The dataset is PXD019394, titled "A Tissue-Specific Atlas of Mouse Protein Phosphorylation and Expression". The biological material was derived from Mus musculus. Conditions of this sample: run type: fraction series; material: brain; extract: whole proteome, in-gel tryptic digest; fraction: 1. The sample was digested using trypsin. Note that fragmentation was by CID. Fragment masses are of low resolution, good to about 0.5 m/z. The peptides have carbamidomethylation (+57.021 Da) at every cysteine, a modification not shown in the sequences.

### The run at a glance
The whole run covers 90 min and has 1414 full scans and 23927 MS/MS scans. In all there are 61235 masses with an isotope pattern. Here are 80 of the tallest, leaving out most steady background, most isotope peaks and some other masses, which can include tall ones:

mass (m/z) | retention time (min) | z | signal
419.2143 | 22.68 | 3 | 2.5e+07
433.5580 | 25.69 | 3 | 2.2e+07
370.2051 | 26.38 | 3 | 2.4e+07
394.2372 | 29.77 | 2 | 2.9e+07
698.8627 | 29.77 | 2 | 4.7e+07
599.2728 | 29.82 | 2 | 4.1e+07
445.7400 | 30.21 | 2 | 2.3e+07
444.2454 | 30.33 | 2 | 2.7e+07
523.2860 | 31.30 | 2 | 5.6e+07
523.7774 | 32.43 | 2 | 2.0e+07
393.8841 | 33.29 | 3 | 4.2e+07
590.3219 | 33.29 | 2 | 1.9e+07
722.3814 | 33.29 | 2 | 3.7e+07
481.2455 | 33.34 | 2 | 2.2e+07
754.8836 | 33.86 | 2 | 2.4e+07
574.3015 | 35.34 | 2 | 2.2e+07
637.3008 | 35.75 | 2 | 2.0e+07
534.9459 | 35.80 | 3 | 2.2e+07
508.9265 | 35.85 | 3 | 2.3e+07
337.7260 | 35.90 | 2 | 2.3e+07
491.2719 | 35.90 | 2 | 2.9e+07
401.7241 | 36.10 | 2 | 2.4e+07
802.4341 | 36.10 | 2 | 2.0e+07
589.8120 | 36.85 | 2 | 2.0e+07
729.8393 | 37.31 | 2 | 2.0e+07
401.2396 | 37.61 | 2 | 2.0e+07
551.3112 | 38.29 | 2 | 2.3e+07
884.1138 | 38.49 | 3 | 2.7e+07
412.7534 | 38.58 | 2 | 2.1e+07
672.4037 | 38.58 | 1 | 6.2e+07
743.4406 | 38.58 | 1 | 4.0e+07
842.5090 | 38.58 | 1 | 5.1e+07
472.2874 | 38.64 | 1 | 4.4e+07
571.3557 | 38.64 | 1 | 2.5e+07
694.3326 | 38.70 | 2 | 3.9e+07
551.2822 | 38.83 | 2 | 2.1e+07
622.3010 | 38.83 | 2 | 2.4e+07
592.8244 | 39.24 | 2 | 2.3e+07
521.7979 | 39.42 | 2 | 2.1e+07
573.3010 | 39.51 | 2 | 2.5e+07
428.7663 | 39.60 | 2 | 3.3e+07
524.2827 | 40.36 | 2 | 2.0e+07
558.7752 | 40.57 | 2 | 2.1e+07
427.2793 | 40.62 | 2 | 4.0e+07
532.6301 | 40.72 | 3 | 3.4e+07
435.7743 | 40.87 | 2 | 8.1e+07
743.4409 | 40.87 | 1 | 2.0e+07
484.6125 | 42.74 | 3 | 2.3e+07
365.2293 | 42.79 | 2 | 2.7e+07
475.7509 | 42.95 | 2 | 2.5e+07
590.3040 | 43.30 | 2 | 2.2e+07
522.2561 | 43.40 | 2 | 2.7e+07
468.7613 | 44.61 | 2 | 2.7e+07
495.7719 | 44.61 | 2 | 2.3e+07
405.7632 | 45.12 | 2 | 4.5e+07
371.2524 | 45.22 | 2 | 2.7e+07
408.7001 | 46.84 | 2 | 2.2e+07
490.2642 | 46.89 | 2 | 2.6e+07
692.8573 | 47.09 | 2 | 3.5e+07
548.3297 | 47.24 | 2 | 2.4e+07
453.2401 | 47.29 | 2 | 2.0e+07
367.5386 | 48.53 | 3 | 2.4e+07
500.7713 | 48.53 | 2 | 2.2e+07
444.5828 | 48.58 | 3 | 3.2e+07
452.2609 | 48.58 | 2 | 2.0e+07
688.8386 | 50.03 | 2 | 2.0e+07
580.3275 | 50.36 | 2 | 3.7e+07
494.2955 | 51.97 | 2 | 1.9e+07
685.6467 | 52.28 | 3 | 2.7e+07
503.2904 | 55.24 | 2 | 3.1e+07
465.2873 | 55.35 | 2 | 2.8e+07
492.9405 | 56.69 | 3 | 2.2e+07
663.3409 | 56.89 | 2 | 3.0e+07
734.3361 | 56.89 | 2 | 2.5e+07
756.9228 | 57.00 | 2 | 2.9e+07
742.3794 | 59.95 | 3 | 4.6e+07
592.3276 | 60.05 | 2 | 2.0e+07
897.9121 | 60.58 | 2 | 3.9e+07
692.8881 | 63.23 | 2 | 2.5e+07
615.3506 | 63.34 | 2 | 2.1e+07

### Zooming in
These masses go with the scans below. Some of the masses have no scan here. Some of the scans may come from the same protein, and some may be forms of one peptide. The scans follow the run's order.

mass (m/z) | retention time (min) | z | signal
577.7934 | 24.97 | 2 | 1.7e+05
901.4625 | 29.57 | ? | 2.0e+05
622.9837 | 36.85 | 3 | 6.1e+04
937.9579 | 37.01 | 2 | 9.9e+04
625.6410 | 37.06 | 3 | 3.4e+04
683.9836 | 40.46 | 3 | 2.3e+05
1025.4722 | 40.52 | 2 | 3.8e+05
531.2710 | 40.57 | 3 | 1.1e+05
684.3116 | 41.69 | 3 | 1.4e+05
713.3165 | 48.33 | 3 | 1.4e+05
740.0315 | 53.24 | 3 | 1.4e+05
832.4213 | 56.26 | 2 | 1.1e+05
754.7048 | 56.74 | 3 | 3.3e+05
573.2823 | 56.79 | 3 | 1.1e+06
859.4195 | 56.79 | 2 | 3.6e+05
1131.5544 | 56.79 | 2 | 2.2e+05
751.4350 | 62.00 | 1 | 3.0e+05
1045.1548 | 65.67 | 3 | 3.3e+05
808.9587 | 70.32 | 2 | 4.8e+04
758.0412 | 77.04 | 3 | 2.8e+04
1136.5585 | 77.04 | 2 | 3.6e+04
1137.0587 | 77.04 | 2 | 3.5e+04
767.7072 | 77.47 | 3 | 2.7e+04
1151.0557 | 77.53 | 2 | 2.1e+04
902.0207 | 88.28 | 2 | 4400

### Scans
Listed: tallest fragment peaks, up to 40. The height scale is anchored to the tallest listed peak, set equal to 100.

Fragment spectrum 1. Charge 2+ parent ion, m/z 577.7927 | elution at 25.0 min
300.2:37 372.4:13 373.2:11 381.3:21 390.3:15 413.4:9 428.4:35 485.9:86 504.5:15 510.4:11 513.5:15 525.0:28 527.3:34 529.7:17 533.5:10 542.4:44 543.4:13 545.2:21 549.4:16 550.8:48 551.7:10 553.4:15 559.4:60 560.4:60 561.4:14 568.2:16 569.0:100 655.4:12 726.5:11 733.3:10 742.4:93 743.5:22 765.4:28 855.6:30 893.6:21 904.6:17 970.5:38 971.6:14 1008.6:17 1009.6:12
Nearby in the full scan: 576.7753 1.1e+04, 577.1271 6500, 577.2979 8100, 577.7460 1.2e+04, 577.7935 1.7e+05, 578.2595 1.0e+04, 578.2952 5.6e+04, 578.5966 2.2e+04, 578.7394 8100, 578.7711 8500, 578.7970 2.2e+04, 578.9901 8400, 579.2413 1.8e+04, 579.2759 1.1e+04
Rank 1: ALDLSQHQDK (very high, 99%)
Ion assignments: 390.3 y3+, 527.3 y4+, 655.4 y5+, 742.4 y6+, 855.6 y7+, 428.4 y7++, 970.5 y8+, 485.9 y8++, 542.4 y9++, 300.2 b3+, 413.4 b4+, 765.4 b7+, 893.6 b8+, 1008.6 b9+, 569.0 prec-H2O++, 743.5 y6+ M+1, 971.6 y8+ M+1, 1009.6 b9+ M+1

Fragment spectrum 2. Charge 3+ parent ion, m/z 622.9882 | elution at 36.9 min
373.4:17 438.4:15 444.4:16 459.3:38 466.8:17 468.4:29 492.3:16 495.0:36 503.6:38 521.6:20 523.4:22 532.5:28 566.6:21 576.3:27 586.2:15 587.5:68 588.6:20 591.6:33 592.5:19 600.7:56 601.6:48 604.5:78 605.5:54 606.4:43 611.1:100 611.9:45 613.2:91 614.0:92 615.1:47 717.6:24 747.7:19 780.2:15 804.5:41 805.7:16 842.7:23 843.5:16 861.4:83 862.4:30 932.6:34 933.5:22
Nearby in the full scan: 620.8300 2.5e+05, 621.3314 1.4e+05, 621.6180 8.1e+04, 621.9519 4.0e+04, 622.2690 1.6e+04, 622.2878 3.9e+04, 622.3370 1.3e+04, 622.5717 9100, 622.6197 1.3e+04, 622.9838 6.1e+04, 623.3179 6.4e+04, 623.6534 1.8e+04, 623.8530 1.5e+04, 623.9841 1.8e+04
Rank 1: EKHEAVLQAGSLCAPEK (high, 90%)
Ion assignments: 373.4 y3+, 444.4 y4+, 604.5 y5+, 717.6 y6+, 804.5 y7+, 932.6 y9+, 466.8 y9++, 587.5 y11++, 805.7 y15++, 468.4 b8++, 532.5 b10++, 576.3 b11++, 933.5 y9+ M+1

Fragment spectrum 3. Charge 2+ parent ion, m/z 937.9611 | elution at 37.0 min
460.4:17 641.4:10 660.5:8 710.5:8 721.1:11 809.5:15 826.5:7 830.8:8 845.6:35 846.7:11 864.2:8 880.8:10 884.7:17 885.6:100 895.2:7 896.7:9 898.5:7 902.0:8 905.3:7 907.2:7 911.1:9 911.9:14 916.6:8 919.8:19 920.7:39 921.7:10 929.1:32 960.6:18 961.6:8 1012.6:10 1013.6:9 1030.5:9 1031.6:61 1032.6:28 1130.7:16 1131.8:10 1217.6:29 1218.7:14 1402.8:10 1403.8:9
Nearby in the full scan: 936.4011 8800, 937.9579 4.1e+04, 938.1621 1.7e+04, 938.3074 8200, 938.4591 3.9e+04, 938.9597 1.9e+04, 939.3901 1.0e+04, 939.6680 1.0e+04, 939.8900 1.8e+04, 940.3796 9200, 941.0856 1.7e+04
Rank 1: QSQEGQSVADGQTVALEK (very high, 99%)
Ion assignments: 460.4 y4+, 660.5 y6+, 845.6 y8+, 960.6 y9+, 1031.6 y10+, 1130.7 y11+, 1217.6 y12+, 1402.8 y14+, 830.8 y16++, 1030.5 b10+, 641.4 b6-NH3+, 826.5 b8-H2O+, 898.5 b9-NH3+, 1012.6 b10-H2O+, 929.1 prec-H2O++, 846.7 y8+ M+1, 961.6 y9+ M+1, 1032.6 y10+ M+1, 1131.8 y11+ M+1, 1218.7 y12+ M+1, 1403.8 y14+ M+1

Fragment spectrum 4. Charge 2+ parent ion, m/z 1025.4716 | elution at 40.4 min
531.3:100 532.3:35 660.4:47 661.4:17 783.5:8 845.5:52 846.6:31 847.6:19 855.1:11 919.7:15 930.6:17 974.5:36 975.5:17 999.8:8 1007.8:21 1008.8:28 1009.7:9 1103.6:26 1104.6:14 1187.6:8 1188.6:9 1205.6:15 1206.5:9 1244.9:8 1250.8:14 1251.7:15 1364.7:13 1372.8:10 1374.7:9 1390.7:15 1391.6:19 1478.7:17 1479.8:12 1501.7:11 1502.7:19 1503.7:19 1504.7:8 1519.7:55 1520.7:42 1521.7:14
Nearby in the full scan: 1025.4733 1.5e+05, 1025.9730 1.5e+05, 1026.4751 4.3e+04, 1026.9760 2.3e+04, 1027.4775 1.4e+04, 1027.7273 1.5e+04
Rank 1: VLETENNFEEGQEPSATR (very high, 99%)
Ion assignments: 531.3 y5+, 660.4 y6+, 845.5 y8+, 974.5 y9+, 1103.6 y10+, 1250.8 y11+, 1364.7 y12+, 1478.7 y13+, 855.1 y15++, 919.7 y16++, 1205.6 b10+, 1390.7 b12+, 1519.7 b13+, 783.5 b7-NH3+, 930.6 b8-NH3+, 1187.6 b10-H2O+, 1188.6 b10-NH3+, 1501.7 b13-H2O+, 1502.7 b13-NH3+, 532.3 y5+ M+1, 661.4 y6+ M+1, 846.6 y8+ M+1, 975.5 y9+ M+1, 1104.6 y10+ M+1, 1206.5 b10+ M+1, 1479.8 y13+ M+1, 1503.7 b13-NH3+ M+1, 1520.7 b13+ M+1

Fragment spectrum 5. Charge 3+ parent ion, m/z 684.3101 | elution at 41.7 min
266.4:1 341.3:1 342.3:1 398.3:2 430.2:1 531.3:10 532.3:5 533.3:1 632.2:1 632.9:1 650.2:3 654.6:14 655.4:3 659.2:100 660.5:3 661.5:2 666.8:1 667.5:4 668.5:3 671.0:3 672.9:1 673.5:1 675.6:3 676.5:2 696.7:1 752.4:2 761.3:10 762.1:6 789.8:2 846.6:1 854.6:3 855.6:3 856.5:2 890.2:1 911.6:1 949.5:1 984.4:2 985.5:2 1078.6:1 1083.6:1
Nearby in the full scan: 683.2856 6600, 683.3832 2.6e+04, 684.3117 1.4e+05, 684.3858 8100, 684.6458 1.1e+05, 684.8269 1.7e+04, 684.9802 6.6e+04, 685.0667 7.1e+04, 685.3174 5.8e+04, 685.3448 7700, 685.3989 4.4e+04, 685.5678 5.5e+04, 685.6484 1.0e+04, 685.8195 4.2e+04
Rank 1: VLETENN(deam)FEEGQEPSATR (very low, 15%) / VLETENNFEEGQ(deam)EPSATR (very low, 10%) / VLETEN(deam)NFEEGQEPSATR (very low, 10%)
The peaks do not settle the modification site.
Ion assignments (first sequence): 531.3 y5+, 660.5 y6+, 855.6 y15++, 761.3 b13++, 661.5 y6+ M+1

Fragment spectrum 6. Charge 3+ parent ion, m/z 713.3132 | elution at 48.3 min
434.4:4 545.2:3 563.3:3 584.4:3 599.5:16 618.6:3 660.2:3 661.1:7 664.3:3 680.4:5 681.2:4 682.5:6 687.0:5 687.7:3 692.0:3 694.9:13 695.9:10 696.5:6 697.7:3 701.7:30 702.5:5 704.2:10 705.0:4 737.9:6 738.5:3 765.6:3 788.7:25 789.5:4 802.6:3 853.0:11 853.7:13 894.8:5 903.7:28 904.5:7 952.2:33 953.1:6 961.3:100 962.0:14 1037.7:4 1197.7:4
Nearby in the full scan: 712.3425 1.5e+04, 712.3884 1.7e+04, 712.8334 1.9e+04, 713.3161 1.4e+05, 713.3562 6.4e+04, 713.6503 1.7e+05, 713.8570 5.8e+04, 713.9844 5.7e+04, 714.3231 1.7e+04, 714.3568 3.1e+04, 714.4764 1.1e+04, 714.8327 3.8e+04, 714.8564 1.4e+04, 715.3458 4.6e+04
Rank 1: GCDTETDADSLSHTLQPYK (high, 90%)
Ion assignments: 680.4 y12++, 737.9 y13++, 788.7 y14++, 853.0 y15++, 903.7 y16++, 961.3 y17++, 563.3 b5+, 664.3 b6+, 802.6 b15++, 952.2 y17-H2O++, 545.2 b5-H2O+

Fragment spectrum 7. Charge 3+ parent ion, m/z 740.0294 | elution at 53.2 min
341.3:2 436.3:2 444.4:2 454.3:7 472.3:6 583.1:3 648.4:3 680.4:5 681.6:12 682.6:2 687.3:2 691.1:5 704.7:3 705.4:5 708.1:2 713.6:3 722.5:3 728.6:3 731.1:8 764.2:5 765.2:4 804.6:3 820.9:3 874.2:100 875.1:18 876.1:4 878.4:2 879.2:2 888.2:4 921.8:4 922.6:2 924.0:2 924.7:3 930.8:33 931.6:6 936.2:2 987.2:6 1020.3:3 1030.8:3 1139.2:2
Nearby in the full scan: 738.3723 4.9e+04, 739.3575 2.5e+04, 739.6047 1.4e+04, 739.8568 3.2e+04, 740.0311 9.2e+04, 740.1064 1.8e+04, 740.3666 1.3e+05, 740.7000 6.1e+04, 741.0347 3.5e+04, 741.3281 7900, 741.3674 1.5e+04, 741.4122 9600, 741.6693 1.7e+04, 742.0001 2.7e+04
Rank 1: TGSILPPVGSSVGSVN(deam)GYHTCK (low, 55%)
Ion assignments: 708.1 y5+, 874.2 y17++, 930.8 y18++, 472.3 b5+, 681.6 y20-H2O+++ or y20-NH3+++

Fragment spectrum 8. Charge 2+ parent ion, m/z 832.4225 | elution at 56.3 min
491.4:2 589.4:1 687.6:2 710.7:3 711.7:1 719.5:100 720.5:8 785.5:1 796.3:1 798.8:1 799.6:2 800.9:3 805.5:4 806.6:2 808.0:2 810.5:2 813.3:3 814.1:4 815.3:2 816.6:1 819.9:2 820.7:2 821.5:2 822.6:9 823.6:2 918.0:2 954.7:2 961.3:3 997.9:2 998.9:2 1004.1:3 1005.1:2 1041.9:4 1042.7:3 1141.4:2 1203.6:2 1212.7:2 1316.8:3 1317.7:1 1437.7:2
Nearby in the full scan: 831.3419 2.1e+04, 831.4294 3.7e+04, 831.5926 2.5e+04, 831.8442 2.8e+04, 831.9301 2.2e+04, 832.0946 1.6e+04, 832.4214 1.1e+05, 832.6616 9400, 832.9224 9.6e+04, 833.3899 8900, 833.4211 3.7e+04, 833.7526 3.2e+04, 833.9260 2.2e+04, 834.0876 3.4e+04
Rank 1: LLPQAEM(ox)FEQLSNK (very high, 99%)
Ion assignments: 589.4 y5+, 1212.7 y10+, 719.5 y12++, 1316.8 b11+, 1317.7 b11+ M+1

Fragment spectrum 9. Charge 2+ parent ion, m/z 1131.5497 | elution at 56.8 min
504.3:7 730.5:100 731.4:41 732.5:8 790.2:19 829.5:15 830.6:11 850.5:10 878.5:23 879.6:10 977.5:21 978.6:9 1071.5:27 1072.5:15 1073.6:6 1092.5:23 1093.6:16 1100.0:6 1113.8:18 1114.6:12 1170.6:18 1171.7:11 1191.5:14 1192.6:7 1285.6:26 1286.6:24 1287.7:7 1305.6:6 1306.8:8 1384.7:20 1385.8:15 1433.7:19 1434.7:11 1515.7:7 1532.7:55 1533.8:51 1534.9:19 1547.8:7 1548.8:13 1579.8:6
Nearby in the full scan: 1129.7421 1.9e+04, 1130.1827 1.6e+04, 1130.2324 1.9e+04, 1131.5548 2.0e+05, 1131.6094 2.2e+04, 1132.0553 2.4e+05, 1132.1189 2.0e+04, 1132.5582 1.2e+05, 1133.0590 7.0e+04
Rank 1: (pyro)-QTLAATDGHVDVNQVPETLDR (high, 90%)
Ion assignments: 504.3 y4+, 730.5 y6+, 829.5 y7+, 1071.5 y9+, 1170.6 y10+, 1285.6 y11+, 1384.7 y12+, 790.2 y14++, 878.5 b9+, 977.5 b10+, 1092.5 b11+, 1191.5 b12+, 1305.6 b13+, 1433.7 b14+, 1532.7 b15+, 1515.7 b15-NH3+, 850.5 a9+, 731.4 y6+ M+1, 879.6 b9+ M+1, 978.6 b10+ M+1, 1072.5 y9+ M+1, 1093.6 b11+ M+1, 1171.7 y10+ M+1, 1192.6 b12+ M+1, 1286.6 y11+ M+1, 1385.8 y12+ M+1, 1434.7 b14+ M+1, 1533.8 b15+ M+1

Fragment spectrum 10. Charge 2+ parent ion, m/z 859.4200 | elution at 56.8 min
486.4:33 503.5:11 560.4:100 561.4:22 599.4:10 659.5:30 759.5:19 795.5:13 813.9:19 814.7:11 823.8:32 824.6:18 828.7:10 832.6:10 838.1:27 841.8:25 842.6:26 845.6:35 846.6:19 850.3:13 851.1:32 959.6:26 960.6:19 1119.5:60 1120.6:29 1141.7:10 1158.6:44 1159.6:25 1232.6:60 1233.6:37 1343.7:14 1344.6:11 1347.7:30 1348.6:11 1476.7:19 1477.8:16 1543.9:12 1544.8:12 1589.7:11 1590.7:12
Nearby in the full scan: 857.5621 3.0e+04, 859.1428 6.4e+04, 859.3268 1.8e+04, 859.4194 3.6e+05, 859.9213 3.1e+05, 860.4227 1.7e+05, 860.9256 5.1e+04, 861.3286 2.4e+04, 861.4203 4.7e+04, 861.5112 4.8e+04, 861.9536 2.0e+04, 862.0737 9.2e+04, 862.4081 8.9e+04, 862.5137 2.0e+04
Rank 1: KLEDLCNWVGQAER (very high, 99%)
Ion assignments: 503.5 y4+, 560.4 y5+, 659.5 y6+, 845.6 y7+, 959.6 y8+, 1119.5 y9+, 1232.6 y10+, 1347.7 y11+, 1476.7 y12+, 1589.7 y13+, 795.5 y13++, 486.4 b4+, 599.4 b5+, 759.5 b6+, 1158.6 b9+, 1343.7 b11+, 1543.9 b13+, 1141.7 b9-NH3+, 850.3 prec-H2O++, 561.4 y5+ M+1, 846.6 y7+ M+1, 960.6 y8+ M+1, 1120.6 y9+ M+1, 1159.6 b9+ M+1, 1233.6 y10+ M+1, 1344.6 b11+ M+1, 1348.6 y11+ M+1, 1477.8 y12+ M+1, 1544.8 b13+ M+1, 1590.7 y13+ M+1

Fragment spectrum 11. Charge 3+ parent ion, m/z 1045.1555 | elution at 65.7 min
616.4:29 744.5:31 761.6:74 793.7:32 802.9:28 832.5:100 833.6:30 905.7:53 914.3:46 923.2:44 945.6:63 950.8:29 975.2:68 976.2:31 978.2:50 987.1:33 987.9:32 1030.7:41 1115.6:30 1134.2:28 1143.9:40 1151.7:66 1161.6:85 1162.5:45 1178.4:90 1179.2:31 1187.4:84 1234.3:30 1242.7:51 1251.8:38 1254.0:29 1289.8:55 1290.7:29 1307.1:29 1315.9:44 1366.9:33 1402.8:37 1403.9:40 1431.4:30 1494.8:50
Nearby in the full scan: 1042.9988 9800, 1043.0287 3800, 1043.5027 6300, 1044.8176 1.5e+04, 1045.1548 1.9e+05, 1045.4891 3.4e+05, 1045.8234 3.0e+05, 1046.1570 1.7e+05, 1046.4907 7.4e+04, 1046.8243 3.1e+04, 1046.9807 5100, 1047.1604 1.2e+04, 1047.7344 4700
Rank 1: TYHDLCDGSANQLQQLQSELAQQTEQK (high, 90%)
Ion assignments: 761.6 y6+, 832.5 y7+, 945.6 y8+, 1161.6 y10+, 1289.8 y11+, 1402.8 y12+, 950.8 y16++, 1366.9 y24++, 923.2 b16++, 987.1 b17++, 1030.7 b18++, 1151.7 b20++, 1187.4 b21++, 616.4 y5-NH3+, 833.6 y7+ M+1, 1162.5 y10+ M+1, 1290.7 y11+ M+1, 1403.9 y12+ M+1

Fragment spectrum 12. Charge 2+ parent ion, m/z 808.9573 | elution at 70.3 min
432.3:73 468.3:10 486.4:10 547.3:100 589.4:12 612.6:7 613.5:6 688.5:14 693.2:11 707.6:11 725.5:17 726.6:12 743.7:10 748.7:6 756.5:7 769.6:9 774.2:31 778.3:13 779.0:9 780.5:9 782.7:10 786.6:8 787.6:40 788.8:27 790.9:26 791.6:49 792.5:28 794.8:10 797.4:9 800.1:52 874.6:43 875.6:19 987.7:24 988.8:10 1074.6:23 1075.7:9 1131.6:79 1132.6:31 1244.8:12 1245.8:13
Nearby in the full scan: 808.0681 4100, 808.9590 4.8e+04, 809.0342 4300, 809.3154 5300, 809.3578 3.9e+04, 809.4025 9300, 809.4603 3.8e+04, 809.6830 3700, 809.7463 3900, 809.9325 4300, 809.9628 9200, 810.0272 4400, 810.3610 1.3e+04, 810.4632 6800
Rank 1: LTGTLGSLSVVEAIEK (very high, 99%)
Ion assignments: 589.4 y5+, 688.5 y6+, 787.6 y7+, 874.6 y8+, 987.7 y9+, 1074.6 y10+, 1131.6 y11+, 1244.8 y12+, 486.4 b5+, 769.6 y7-H2O+, 468.3 b5-H2O+, 612.6 b7-H2O+, 725.5 b8-H2O+, 743.7 y15-H2O++ or b8+, 800.1 prec-H2O++, 875.6 y8+ M+1, 988.8 y9+ M+1, 1075.7 y10+ M+1, 1132.6 y11+ M+1

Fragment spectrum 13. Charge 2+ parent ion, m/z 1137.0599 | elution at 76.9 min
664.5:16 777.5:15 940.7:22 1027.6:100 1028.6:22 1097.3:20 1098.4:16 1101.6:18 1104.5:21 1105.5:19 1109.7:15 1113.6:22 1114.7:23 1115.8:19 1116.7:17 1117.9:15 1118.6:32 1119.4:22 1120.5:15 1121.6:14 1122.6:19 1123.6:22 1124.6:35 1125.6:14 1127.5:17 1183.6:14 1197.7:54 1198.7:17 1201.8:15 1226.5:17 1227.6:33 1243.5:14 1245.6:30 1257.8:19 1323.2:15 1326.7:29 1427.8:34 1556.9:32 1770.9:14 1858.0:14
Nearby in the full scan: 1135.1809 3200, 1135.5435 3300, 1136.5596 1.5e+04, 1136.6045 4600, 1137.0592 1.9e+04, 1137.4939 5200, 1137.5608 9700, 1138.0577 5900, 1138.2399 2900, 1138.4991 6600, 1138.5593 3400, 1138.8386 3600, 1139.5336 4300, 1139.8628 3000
Rank 1: EATISTLETEGISYLDSSDIK picked at isotope +1 (very high, 99%)
Ion assignments: 664.5 y6+, 777.5 y7+, 940.7 y8+, 1027.6 y9+, 1197.7 y11+, 1326.7 y12+, 1427.8 y13+, 1556.9 y14+, 1770.9 y16+, 1858.0 y17+, 1245.6 b12+, 1122.6 y10-H2O+, 1123.6 y10-NH3+, 1114.7 b11-H2O+, 1227.6 b12-H2O+, 1127.5 prec-H2O++, 1028.6 y9+ M+1, 1115.8 b11-H2O+ M+1, 1198.7 y11+ M+1

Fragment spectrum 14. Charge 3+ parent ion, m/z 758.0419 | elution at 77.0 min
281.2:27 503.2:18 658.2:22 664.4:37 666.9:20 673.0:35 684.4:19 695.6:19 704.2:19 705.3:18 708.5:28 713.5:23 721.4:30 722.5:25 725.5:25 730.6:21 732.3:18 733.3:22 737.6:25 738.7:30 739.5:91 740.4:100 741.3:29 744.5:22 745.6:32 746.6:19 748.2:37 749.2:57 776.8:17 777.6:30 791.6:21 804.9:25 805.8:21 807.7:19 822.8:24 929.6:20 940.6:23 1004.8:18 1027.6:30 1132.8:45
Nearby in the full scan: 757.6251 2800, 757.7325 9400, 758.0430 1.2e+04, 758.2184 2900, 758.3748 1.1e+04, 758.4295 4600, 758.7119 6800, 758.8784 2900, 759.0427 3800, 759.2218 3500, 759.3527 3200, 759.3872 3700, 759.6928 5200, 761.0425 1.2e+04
Rank 1: EATISTLETEGISYLDSSDIK (high, 90%)
Ion assignments: 664.4 y6+, 777.6 y7+, 940.6 y8+, 1027.6 y9+, 929.6 y17++, 666.9 b13++, 748.2 b14++, 804.9 b15++, 658.2 b13-H2O++, 739.5 b14-H2O++

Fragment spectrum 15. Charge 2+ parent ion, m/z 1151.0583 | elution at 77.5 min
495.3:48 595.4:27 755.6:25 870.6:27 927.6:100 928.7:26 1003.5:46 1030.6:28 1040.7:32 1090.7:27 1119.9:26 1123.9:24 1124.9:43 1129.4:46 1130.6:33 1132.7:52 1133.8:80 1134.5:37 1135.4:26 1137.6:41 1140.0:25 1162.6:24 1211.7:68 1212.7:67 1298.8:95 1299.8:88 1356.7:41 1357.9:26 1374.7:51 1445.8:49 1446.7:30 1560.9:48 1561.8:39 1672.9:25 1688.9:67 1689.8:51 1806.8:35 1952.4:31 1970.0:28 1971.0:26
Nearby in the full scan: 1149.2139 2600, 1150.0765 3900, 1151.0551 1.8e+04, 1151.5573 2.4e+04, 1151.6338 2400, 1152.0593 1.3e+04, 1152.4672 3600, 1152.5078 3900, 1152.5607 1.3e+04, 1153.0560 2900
Rank 1: EIQEIQDFSGNLGDFIYGQK (very high, 99%)
Ion assignments: 495.3 y4+, 755.6 y6+, 870.6 y7+, 927.6 y8+, 1040.7 y9+, 1211.7 y11+, 1298.8 y12+, 1445.8 y13+, 1560.9 y14+, 1688.9 y15+, 1003.5 b8+, 1090.7 b9+, 1374.7 b12+, 1970.0 b17+, 595.4 b5-H2O+, 928.7 y8+ M+1, 1299.8 y12+ M+1, 1446.7 y13+ M+1, 1561.8 y14+ M+1, 1689.8 y15+ M+1, 1971.0 b17+ M+1

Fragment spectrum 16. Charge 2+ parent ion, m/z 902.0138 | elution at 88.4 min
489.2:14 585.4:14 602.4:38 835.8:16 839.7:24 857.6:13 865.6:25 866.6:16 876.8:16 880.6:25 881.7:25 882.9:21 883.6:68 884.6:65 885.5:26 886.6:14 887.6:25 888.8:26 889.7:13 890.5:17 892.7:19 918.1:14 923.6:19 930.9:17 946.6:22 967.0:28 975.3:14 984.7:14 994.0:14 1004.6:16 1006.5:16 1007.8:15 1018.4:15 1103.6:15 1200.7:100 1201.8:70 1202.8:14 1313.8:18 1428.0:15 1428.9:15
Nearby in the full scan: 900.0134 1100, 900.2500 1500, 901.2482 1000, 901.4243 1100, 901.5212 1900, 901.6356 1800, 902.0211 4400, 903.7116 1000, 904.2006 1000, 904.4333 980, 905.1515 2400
Rank 1: NFINLPIYQQLLGLR picked at isotope +1 (very low, 25%) / NFINLPIYQQ(deam)LLGLR (very low, 5%)
Ion assignments (first sequence): 1200.7 y10+, 1313.8 y11+, 1428.0 y12+, 489.2 b4+, 602.4 b5+, 585.4 b5-NH3+, 1103.6 b9+ or y9+, 892.7 prec-H2O++, 1201.8 y10+ M+1, 1428.9 y12+ M+1

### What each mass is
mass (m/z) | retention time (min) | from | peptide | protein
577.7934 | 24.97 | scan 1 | ALDLSQHQDK | Macf1
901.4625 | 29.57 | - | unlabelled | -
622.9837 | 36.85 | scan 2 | EKHEAVLQAGSLCAPEK | Macf1
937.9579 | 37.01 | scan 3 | QSQEGQSVADGQTVALEK | Macf1
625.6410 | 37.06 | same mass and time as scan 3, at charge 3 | QSQEGQSVADGQTVALEK | Macf1
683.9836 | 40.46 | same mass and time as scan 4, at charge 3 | VLETENNFEEGQEPSATR | Macf1
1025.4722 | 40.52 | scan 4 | VLETENNFEEGQEPSATR | Macf1
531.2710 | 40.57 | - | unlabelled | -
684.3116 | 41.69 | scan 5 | VLETENN(deam)FEEGQEPSATR (only a guess) | Macf1, if the peptide is right
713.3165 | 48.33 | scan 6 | GCDTETDADSLSHTLQPYK | Macf1
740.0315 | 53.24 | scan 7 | TGSILPPVGSSVGSVN(deam)GYHTCK (uncertain) | Macf1, if the peptide is right
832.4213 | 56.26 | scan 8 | LLPQAEM(ox)FEQLSNK | Macf1
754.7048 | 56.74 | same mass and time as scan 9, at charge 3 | (pyro)-QTLAATDGHVDVNQVPETLDR | Macf1
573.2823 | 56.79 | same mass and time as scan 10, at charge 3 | KLEDLCNWVGQAER | Macf1
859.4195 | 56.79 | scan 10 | KLEDLCNWVGQAER | Macf1
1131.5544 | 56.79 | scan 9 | (pyro)-QTLAATDGHVDVNQVPETLDR | Macf1
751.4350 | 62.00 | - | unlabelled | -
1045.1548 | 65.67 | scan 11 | TYHDLCDGSANQLQQLQSELAQQTEQK | Macf1
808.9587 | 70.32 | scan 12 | LTGTLGSLSVVEAIEK | Macf1
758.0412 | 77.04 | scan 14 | EATISTLETEGISYLDSSDIK | Macf1
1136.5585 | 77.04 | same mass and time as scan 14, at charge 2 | EATISTLETEGISYLDSSDIK | Macf1
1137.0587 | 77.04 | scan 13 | EATISTLETEGISYLDSSDIK picked at isotope +1 | Macf1
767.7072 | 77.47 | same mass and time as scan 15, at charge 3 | EIQEIQDFSGNLGDFIYGQK | Macf1
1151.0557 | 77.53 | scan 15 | EIQEIQDFSGNLGDFIYGQK | Macf1
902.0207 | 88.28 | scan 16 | NFINLPIYQQLLGLR picked at isotope +1 (only a guess) | Macf1, if the peptide is right

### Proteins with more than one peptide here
- Scans 1, 2, 3, 4, 6, 8, 9, 10, 11, 12, 13, 14 and 15: 12 peptides of Microtubule-actin cross-linking factor 1, isoforms 1/2/3/4 (Macf1, Q9QXZ0). These scans cover residues 1517-1543, 1630-1645, 2235-2252, 2563-2582, 2789-2805, 3157-3177, 3474-3492, 3582-3595, 3749-3769, 3911-3928, 4181-4194 and 4253-4262 of its 7354 residues. Scans 5, 7 and 16 may belong here too.